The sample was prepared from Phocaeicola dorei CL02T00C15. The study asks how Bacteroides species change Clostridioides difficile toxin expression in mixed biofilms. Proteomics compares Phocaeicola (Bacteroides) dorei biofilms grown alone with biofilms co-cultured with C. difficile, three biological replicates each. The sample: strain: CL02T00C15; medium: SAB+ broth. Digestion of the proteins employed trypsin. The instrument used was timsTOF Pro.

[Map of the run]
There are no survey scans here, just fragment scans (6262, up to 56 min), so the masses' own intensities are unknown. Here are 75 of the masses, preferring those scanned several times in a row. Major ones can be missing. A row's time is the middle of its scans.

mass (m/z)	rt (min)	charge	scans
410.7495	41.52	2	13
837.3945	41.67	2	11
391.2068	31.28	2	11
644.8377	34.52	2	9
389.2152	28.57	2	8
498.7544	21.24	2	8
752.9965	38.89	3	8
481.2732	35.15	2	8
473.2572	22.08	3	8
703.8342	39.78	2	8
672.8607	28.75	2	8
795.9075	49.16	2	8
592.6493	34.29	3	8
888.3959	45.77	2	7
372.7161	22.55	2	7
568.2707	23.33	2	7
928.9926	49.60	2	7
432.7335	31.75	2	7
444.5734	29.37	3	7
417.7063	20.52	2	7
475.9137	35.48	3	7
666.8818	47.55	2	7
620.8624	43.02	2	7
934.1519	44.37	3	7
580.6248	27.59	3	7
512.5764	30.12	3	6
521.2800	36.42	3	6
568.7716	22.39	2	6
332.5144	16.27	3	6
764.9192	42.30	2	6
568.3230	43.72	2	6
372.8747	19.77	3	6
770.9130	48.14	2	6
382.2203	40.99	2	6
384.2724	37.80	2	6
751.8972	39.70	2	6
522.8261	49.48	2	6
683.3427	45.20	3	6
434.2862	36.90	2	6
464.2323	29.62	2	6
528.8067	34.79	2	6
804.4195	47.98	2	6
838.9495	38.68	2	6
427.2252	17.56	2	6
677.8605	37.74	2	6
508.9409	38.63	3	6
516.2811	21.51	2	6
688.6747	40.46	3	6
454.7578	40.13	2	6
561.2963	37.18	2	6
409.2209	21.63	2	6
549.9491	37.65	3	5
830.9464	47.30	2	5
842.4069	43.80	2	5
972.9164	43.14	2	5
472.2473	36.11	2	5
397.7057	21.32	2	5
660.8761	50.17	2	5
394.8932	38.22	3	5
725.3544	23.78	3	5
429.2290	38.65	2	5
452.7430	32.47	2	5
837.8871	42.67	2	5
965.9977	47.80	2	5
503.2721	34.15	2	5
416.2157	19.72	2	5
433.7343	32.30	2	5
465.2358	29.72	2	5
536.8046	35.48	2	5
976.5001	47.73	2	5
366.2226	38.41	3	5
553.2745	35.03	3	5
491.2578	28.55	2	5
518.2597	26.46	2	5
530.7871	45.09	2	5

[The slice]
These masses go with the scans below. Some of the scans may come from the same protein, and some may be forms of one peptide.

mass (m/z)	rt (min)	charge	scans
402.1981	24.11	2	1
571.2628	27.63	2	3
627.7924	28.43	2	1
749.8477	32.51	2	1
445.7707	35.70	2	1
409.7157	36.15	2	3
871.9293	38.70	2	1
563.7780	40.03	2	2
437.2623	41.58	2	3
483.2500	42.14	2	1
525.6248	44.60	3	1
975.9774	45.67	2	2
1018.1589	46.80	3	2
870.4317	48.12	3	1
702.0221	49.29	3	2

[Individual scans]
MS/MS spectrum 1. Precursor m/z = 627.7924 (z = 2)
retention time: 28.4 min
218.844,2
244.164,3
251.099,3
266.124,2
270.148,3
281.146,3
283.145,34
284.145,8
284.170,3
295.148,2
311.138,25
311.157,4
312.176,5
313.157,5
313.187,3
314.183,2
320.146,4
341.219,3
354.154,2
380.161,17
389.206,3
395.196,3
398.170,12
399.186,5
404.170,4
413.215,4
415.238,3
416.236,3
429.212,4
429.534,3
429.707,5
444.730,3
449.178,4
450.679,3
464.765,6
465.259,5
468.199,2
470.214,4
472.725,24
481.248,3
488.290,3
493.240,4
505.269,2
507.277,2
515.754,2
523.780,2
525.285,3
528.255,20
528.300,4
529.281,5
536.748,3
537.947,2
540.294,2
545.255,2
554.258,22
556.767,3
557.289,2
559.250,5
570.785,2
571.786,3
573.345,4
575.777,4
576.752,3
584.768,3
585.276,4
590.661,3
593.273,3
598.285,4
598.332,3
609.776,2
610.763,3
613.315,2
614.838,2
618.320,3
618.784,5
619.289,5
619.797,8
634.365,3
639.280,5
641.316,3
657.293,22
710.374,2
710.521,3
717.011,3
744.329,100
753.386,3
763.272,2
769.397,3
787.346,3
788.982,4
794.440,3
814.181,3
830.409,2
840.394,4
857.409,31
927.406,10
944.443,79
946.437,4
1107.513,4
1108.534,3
Possible peptides:
1) FYSISESEHR	0.99
Explained peaks: 283.145 [a2] | 295.148 [y2-NH3] | 311.138 [b2] | 312.176 [y2] | 320.146 [y5-H2O++] | 380.161 [b3-H2O] | 398.170 [b3] | 429.212 [y7++] | 472.725 [y8++] | 493.240 [b4-H2O] | 528.255 [y4] | 545.255 [y9-H2O++] | 554.258 [y9++] | 598.285 [b5] | 618.784 [precursor-H2O++] | 619.289 [precursor-H2O++ 13C] | 639.280 [y5-H2O] | 657.293 [y5] | 744.329 [y6] | 840.394 [y7-NH3] | 857.409 [y7] | 927.406 [y8-NH3] | 944.443 [y8] | 1107.513 [y9]

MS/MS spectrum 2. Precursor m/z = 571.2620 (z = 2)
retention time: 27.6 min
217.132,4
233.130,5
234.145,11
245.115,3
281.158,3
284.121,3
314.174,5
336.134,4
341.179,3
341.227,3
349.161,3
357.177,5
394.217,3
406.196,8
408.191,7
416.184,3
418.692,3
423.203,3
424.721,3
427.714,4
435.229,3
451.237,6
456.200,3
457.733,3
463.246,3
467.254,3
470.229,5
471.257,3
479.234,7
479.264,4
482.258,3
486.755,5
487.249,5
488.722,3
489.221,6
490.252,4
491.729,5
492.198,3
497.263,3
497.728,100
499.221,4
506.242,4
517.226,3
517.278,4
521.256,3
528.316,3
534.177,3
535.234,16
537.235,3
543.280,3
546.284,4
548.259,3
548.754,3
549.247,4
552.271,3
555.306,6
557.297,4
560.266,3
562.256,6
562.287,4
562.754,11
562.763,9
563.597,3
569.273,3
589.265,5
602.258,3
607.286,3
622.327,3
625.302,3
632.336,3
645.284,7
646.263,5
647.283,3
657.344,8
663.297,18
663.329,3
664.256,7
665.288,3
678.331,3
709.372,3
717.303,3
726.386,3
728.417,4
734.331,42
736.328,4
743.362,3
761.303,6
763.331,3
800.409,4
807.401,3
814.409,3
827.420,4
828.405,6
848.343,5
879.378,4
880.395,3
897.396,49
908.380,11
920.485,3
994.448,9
Possible peptides:
1) FPYAQEGDSK	0.99
Explained peaks: 217.132 [a2] | 234.145 [y2] | 406.196 [y4] | 408.191 [b3] | 451.237 [a4] | 479.234 [b4] | 488.722 [y9-H2O++] | 489.221 [y9-NH3++] | 497.728 [y9++] | 517.226 [y5-H2O] | 535.234 [y5] | 562.256 [precursor-H2O++] | 562.754 [precursor-NH3++] | 589.265 [internal-PYAQE] | 607.286 [b5] | 645.284 [y6-H2O] | 646.263 [y6-NH3] | 663.297 [y6] | 717.303 [y7-NH3] | 734.331 [y7] | 736.328 [b6] | 879.378 [y8-H2O] | 897.396 [y8] | 908.380 [b8] | 994.448 [y9]

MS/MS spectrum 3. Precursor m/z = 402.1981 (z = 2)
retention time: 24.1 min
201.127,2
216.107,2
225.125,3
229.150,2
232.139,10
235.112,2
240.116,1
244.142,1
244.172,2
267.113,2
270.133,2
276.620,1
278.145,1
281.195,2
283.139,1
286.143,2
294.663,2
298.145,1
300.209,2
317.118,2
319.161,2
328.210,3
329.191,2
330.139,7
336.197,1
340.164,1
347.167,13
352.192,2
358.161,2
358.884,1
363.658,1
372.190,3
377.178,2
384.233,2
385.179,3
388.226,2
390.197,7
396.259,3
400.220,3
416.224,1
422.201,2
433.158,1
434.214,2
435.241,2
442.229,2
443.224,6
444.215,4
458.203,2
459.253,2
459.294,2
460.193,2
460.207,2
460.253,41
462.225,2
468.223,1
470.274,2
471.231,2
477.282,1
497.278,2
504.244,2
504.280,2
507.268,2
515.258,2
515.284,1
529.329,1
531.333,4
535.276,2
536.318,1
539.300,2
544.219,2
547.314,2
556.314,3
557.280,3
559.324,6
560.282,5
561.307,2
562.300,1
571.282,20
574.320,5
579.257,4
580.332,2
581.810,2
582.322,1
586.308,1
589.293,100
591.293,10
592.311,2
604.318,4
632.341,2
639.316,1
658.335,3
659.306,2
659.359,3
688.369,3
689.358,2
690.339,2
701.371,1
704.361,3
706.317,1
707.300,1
Possible peptides:
1) DVELDGR	0.99
Explained peaks: 232.139 [y2] | 286.143 [y5-H2O++] | 330.139 [y3-NH3] | 347.167 [y3] | 358.161 [internal-ELD] | 443.224 [y4-NH3] | 460.253 [y4] | 571.282 [y5-H2O] | 589.293 [y5] | 688.369 [y6]

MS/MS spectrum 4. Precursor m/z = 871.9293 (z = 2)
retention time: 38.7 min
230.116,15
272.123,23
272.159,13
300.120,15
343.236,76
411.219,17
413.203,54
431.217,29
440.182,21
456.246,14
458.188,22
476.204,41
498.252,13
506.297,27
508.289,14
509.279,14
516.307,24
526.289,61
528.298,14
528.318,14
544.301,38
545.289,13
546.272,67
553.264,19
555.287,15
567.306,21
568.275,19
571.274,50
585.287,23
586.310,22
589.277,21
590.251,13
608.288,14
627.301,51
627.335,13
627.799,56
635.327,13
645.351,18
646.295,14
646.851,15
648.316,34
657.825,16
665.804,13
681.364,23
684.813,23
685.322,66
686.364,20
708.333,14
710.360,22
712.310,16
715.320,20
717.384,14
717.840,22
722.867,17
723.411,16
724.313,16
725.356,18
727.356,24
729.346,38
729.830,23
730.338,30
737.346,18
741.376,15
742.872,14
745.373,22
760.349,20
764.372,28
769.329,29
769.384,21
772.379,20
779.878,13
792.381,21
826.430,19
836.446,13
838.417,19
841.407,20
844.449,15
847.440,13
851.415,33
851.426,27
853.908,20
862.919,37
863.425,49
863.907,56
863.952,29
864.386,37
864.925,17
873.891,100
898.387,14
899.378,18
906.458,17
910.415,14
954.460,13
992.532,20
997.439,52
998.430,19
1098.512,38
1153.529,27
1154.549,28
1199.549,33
Possible peptides:
1) LSETITAEDNYYPVK	0.90
Explained peaks: 343.236 [y3] | 413.203 [b4-H2O] | 431.217 [b4] | 506.297 [y4] | 516.307 [a5] | 526.289 [b5-H2O] | 544.301 [b5] | 627.335 [b6-H2O] | 645.351 [b6] | 648.316 [y11-NH3++] | 862.919 [precursor-H2O++] | 863.425 [precursor-NH3++] | 1098.512 [y9] | 1199.549 [y10]
Probable co-eluting peptide: GTDTTIGVVEGM[Oxidation]QFDR, 2+, precursor 871.41. Ions: 476.204 [b5] | 712.310 [y5] | 745.373 [b8] | 769.329 [y6] | 844.449 [b9] | 1153.529 [y10]

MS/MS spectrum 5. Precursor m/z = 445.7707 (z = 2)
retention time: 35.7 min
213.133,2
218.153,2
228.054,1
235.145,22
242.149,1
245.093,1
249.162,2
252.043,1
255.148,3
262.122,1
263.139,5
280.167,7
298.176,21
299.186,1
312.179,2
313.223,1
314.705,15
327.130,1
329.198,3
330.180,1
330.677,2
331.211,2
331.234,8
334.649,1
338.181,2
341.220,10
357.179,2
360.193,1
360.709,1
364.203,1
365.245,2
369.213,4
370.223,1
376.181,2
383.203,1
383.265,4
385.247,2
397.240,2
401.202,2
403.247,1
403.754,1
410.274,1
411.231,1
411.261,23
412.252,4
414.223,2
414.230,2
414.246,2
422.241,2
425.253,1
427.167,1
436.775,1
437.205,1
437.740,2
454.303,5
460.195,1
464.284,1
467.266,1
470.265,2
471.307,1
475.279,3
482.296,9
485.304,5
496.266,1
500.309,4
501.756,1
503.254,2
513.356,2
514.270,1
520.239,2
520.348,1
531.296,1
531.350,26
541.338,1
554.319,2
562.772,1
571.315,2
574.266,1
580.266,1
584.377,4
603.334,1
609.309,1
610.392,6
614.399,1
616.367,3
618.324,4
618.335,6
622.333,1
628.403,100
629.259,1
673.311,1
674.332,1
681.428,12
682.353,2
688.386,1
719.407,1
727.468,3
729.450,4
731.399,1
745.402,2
Possible peptides:
1) YVPSIIAK	0.98
Explained peaks: 218.153 [y2] | 235.145 [a2] | 263.139 [b2] | 280.167 [internal-PSI-H2O] | 298.176 [internal-PSI] | 313.223 [y3-H2O] | 314.705 [y6++] | 331.234 [y3] | 360.193 [b3] | 385.247 [internal-SIIA] | 411.261 [internal-PSII] | 482.296 [internal-PSIIA] | 531.350 [y5] | 610.392 [y6-H2O] | 628.403 [y6] | 727.468 [y7]

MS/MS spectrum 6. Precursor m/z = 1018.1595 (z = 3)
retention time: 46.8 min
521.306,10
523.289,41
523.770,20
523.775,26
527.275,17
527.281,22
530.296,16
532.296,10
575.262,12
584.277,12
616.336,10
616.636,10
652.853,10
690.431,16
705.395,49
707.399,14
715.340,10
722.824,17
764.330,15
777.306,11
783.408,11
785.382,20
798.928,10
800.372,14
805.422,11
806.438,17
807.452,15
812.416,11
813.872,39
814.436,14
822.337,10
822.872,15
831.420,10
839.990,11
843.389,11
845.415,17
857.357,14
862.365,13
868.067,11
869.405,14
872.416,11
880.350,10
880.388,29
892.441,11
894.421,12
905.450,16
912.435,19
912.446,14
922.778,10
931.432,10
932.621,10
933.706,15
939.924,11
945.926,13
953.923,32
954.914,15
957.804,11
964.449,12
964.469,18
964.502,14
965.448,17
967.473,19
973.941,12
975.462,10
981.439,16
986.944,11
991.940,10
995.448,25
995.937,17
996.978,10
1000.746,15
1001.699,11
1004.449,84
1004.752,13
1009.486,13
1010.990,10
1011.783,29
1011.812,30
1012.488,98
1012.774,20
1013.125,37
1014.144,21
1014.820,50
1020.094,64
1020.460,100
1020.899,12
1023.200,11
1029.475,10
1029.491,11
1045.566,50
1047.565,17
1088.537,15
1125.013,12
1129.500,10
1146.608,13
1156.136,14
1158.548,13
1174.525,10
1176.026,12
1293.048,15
Possible peptides:
1) DGDREVLQDTNNSTVDFTPAATPSLFNK	0.90
Explained peaks: 521.306 [y4] | 523.289 [y10++] | 705.395 [y6] | 722.824 [b13++] | 764.330 [b14-H2O++] | 785.382 [b7] | 806.438 [y7] | 813.872 [b15-H2O++] | 822.872 [b15++] | 880.388 [b16++] | 905.450 [y17++] | 953.923 [b17++] | 995.448 [b18-H2O++] | 995.937 [b18-NH3++] | 1004.449 [b18++] | 1012.488 [precursor-NH3+++] | 1045.566 [y10] | 1129.500 [b10] | 1146.608 [y11] | 1174.525 [b22++]

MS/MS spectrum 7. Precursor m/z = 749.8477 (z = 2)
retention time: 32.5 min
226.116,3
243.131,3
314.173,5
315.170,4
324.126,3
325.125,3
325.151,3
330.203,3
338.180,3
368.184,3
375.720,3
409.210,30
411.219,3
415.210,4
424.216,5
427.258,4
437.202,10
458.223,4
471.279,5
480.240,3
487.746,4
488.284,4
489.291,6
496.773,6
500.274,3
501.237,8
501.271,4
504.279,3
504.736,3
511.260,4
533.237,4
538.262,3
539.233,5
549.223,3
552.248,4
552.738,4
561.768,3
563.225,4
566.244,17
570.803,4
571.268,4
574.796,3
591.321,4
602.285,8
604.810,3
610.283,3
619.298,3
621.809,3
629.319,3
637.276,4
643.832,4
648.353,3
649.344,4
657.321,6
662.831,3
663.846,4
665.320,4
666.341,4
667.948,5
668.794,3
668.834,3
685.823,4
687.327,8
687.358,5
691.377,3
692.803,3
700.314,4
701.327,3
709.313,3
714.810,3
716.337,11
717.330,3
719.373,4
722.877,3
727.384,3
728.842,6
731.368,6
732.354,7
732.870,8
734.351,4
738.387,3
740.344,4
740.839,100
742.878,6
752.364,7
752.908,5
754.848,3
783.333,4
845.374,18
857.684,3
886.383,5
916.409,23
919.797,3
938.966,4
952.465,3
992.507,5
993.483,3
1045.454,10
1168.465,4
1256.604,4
Possible peptides:
1) QPDIEAENTYYR	0.99
Explained peaks: 226.116 [b2] | 338.180 [y2] | 437.202 [b4-NH3] | 501.237 [y3] | 566.244 [b5-NH3] | 571.268 [y9-NH3++] | 602.285 [y4] | 637.276 [y10++] | 685.823 [y11++] | 716.337 [y5] | 740.839 [precursor-H2O++] | 783.333 [b7] | 845.374 [y6] | 916.409 [y7] | 1045.454 [y8]

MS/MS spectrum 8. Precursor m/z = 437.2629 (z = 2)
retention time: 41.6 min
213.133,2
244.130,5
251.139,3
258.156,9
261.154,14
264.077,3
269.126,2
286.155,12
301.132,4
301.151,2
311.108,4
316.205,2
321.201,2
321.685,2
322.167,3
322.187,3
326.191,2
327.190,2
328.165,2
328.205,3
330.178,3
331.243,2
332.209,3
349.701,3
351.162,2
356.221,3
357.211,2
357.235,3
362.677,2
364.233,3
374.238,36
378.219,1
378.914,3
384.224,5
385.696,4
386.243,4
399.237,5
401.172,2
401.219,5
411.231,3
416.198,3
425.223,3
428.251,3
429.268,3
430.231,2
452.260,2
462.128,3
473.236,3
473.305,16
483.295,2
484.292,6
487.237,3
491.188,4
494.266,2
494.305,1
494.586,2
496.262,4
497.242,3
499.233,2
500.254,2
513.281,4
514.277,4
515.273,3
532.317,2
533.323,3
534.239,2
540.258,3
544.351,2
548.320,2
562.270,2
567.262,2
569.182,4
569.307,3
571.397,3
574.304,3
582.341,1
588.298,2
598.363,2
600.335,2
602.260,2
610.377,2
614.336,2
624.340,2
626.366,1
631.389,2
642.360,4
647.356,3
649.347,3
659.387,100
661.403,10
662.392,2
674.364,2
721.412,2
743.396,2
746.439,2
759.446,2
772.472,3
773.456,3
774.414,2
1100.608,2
Possible peptides:
1) TIWVLNK	0.99
Explained peaks: 244.130 [y2-NH3] | 261.154 [y2] | 286.155 [internal-WV] | 321.685 [y5-NH3++] | 357.211 [y3-NH3] | 374.238 [y3] | 378.219 [y6-NH3++] | 399.237 [internal-IWV] | 401.219 [b3] | 428.251 [precursor-H2O++] | 473.305 [y4] | 513.281 [internal-WVLN] | 642.360 [y5-NH3] | 659.387 [y5] | 772.472 [y6]

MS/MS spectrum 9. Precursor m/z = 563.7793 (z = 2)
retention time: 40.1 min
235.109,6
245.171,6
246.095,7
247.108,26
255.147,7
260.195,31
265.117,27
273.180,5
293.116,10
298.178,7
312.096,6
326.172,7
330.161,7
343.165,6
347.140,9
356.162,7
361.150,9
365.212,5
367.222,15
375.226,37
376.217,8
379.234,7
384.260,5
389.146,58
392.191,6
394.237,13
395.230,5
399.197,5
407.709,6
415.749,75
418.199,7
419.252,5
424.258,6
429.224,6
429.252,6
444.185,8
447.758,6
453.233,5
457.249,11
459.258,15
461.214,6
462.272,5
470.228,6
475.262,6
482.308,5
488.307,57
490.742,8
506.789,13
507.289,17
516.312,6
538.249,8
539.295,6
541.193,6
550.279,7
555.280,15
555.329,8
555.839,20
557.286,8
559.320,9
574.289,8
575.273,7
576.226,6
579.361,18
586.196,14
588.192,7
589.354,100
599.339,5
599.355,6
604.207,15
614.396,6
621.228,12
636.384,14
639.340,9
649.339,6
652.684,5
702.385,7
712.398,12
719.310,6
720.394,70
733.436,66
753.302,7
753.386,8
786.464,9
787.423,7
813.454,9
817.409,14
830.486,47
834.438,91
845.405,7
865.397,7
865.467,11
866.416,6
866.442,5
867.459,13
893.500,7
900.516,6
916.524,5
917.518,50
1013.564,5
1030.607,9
Possible peptides:
1) EYNMTIDLK	0.99
Explained peaks: 260.195 [y2] | 265.117 [a2] | 293.116 [b2] | 347.140 [internal-NMT] | 375.226 [y3] | 389.146 [b3-H2O] | 488.307 [y4] | 490.742 [y8-NH3++] | 589.354 [y5] | 621.228 [b5-H2O] | 702.385 [y6-H2O] | 720.394 [y6] | 817.409 [y7-NH3] | 834.438 [y7]

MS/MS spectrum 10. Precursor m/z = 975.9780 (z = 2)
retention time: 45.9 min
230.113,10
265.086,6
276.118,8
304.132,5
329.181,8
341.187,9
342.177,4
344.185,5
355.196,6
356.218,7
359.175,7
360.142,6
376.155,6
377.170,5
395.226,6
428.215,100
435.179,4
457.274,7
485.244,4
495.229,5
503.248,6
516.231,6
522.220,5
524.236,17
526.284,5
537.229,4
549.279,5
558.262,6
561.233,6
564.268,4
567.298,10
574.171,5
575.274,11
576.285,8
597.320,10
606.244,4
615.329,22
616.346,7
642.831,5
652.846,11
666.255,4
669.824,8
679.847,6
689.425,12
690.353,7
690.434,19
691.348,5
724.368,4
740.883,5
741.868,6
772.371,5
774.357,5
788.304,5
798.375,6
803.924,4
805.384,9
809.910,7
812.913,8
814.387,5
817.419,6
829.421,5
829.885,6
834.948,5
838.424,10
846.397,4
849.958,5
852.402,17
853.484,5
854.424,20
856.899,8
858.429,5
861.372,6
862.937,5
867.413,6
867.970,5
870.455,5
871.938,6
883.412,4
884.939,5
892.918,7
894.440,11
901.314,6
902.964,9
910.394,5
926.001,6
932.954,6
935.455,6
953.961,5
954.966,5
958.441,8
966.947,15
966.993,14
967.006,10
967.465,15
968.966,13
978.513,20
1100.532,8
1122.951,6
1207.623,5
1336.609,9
Possible peptides:
1) LEITGTPSGHLTGYFTQE	0.90
Explained peaks: 276.118 [y2] | 356.218 [b3] | 360.142 [y3-NH3] | 377.170 [y3] | 457.274 [b4] | 524.236 [y4] | 597.320 [b6-H2O] | 615.329 [b6] | 798.375 [y15++] | 829.421 [b16-H2O++] | 838.424 [b16++] | 846.397 [y16-NH3++] | 958.441 [y8] | 967.465 [precursor-NH3++] | 1207.623 [b12] | 1336.609 [y12]

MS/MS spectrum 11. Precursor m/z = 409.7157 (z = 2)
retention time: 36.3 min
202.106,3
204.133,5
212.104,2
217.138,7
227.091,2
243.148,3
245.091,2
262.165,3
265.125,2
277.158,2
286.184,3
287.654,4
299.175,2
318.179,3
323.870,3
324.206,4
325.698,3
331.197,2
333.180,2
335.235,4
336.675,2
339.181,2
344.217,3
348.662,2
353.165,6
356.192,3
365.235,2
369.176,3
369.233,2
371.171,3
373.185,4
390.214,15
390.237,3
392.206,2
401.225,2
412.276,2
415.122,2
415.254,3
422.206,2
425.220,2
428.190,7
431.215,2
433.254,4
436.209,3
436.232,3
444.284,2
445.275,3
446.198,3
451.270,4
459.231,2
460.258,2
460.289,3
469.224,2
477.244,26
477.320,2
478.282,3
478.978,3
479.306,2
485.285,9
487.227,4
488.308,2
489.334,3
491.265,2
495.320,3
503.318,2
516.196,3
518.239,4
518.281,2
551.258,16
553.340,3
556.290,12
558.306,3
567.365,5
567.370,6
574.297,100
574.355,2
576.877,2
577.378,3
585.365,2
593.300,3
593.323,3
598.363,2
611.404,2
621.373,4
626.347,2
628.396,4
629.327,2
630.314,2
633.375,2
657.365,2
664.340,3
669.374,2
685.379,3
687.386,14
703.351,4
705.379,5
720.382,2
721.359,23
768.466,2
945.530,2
Possible peptides:
1) MLPSWGK	0.99
Explained peaks: 204.133 [y2] | 217.138 [a2] | 287.654 [y5++] | 371.171 [internal-PSW] | 373.185 [y3-NH3] | 390.214 [y3] | 428.190 [internal-PSWG] | 459.231 [y4-H2O] | 477.244 [y4] | 556.290 [y5-H2O] | 574.297 [y5] | 669.374 [y6-H2O] | 687.386 [y6]

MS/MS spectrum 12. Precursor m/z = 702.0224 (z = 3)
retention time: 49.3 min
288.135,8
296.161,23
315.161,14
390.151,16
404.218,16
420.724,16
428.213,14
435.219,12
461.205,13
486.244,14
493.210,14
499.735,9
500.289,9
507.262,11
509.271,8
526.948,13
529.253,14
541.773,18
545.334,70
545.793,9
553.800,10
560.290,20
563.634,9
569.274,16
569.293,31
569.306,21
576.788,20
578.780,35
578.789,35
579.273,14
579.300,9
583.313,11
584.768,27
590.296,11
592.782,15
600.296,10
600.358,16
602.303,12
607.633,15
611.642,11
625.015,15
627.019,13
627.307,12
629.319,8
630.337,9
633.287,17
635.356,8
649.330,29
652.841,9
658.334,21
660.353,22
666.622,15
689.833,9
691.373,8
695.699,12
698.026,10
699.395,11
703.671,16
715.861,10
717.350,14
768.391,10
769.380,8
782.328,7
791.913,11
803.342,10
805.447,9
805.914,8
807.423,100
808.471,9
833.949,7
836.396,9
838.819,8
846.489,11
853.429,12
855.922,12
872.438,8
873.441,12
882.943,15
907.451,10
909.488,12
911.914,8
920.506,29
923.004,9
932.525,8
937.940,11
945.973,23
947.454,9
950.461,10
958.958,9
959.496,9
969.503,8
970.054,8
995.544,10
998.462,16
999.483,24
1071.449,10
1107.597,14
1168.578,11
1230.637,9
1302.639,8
Possible peptides:
1) VNFVHNGTEWLFDPTVTK	0.99
Explained peaks: 404.218 [y7++] | 435.219 [b8++] | 461.205 [internal-FDPT] | 499.735 [b9++] | 545.334 [y5] | 553.800 [y9++] | 579.300 [b5-H2O] | 592.782 [b10++] | 649.330 [b11++] | 660.353 [y6] | 768.391 [b7] | 807.423 [y7] | 872.438 [y15++] | 920.506 [y8] | 945.973 [y16++] | 998.462 [b9]

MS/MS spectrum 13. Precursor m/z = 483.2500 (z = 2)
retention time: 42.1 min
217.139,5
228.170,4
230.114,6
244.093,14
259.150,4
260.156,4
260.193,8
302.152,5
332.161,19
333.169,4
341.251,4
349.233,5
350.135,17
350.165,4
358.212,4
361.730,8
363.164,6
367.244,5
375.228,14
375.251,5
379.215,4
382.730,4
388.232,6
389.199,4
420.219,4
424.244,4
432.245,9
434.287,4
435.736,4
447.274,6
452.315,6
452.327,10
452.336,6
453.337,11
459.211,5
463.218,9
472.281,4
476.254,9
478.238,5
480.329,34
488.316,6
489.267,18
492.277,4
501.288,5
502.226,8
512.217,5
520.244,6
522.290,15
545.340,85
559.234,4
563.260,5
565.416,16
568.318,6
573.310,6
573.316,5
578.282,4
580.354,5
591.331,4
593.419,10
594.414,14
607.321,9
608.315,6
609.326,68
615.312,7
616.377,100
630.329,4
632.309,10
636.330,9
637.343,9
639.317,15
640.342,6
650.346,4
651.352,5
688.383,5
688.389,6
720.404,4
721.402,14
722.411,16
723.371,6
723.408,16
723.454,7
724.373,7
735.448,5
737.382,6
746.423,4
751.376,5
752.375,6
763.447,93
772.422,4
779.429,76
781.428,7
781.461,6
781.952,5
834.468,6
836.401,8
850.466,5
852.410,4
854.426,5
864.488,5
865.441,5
Possible peptides:
1) DAGLSFDIK	0.99
Explained peaks: 244.093 [b3] | 260.193 [y2] | 375.228 [y3] | 522.290 [y4] | 609.326 [y5] | 722.411 [y6] | 779.429 [y7] | 850.466 [y8]
Probable co-eluting peptide: LRPLIESFGGVEK, 3+, precursor 482.28. Ions: 367.244 [b3] | 432.245 [y4] | 480.329 [b4] | 489.267 [y5] | 723.371 [y7] | 852.410 [y8]

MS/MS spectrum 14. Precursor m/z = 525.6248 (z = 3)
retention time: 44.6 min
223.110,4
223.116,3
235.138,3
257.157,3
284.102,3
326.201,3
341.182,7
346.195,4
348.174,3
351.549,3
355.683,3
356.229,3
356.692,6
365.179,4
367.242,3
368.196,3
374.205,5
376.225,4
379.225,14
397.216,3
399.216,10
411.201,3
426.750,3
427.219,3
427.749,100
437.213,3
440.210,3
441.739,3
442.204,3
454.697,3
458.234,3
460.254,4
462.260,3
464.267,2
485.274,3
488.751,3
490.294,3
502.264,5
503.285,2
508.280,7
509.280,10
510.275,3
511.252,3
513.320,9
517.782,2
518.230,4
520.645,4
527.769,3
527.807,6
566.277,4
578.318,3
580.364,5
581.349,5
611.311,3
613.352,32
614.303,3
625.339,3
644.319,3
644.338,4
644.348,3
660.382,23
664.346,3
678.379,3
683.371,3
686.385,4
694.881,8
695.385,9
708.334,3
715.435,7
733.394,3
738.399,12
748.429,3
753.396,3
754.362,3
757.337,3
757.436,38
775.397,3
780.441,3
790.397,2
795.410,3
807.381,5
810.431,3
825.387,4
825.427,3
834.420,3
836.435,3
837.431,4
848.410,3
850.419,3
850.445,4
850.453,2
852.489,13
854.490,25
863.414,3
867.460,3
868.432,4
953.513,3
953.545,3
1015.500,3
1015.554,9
Possible peptides: unidentified

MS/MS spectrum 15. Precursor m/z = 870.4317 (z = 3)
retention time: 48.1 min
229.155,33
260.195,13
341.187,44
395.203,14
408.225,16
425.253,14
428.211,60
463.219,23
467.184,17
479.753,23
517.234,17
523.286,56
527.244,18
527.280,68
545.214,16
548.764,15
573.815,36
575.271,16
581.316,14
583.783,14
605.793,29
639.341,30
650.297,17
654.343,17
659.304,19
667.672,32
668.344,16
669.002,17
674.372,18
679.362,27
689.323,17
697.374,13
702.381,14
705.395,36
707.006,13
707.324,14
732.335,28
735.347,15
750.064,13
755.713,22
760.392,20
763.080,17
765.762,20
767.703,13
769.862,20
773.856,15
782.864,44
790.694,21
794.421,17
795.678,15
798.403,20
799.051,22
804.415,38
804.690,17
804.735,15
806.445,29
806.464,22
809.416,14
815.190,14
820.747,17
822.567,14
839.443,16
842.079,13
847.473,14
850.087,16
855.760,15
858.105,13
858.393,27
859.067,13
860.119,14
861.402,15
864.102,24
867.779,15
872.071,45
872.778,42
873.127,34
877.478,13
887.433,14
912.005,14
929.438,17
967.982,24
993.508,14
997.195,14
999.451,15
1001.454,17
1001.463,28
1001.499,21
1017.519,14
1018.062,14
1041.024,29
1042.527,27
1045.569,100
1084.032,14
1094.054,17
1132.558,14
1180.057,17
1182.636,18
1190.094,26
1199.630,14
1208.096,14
Against scan 6, this peptide measures about 443.18 Da lighter. Recurring here: that scan's y6, y7, y10 and y10++.
Possible peptides:
1) EVLQDTNNSTVDFTPAATPSLFNK	0.90
Explained peaks: 408.225 [y3] | 523.286 [y10++] | 573.815 [y11++] | 705.395 [y6] | 806.445 [y7] | 877.478 [y8] | 1001.454 [b9] | 1045.569 [y10]

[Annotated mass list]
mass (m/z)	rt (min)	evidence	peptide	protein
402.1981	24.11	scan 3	DVELDGR	DUF3244 domain-containing protein (A0AA95HTX1)
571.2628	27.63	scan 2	FPYAQEGDSK	Choice-of-anchor J domain-containing protein (A0AA95HSK8)
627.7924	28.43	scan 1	FYSISESEHR	DUF4249 domain-containing protein (A0AA95HLX9)
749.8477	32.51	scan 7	QPDIEAENTYYR	DUF4249 domain-containing protein (A0AA95HLX9)
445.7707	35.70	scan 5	YVPSIIAK	Choice-of-anchor J domain-containing protein (A0AA95HSK8)
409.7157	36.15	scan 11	MLPSWGK	Choice-of-anchor J domain-containing protein (A0AA95HSK8)
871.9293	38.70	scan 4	LSETITAEDNYYPVK	DUF4249 domain-containing protein (A0AA95HLX9)
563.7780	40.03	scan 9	EYNMTIDLK	DUF4249 domain-containing protein (A0AA95HLX9)
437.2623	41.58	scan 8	TIWVLNK	DUF4876 domain-containing protein (A0A4Q5HZ18)
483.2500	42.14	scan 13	DAGLSFDIK	Choice-of-anchor J domain-containing protein (A0AA95HSK8)
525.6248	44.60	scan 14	unassigned	-
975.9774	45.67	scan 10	LEITGTPSGHLTGYFTQE	DUF3244 domain-containing protein (A0AA95HTX1)
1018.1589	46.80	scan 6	DGDREVLQDTNNSTVDFTPAATPSLFNK	DUF4876 domain-containing protein (A0A4Q5HZ18)
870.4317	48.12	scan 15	EVLQDTNNSTVDFTPAATPSLFNK	DUF4876 domain-containing protein (A0A4Q5HZ18)
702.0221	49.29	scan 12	VNFVHNGTEWLFDPTVTK	Choice-of-anchor J domain-containing protein (A0AA95HSK8)

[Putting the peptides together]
- Scans 1, 4, 7 and 9: 4 peptides of DUF4249 domain-containing protein (QNN11_19110, A0AA95HLX9). These scans cover residues 73-87, 156-167, 237-245 and 266-275 of its 328 residues.
- Scans 2, 5, 11, 12 and 13: 5 peptides of Choice-of-anchor J domain-containing protein (QNN11_11175, A0AA95HSK8). These scans cover residues 89-103, 262-270, 430-439 and 476-493 of its 630 residues.
- Scans 3 and 10: 2 peptides of DUF3244 domain-containing protein (QNN11_20625, A0AA95HTX1). These scans cover residues 37-43 and 117-134 of its 134 residues.
- Scans 6, 8 and 15: 3 peptides of DUF4876 domain-containing protein (F2Y51_02705, A0A4Q5HZ18). These scans cover residues 270-276 and 377-404 of its 404 residues.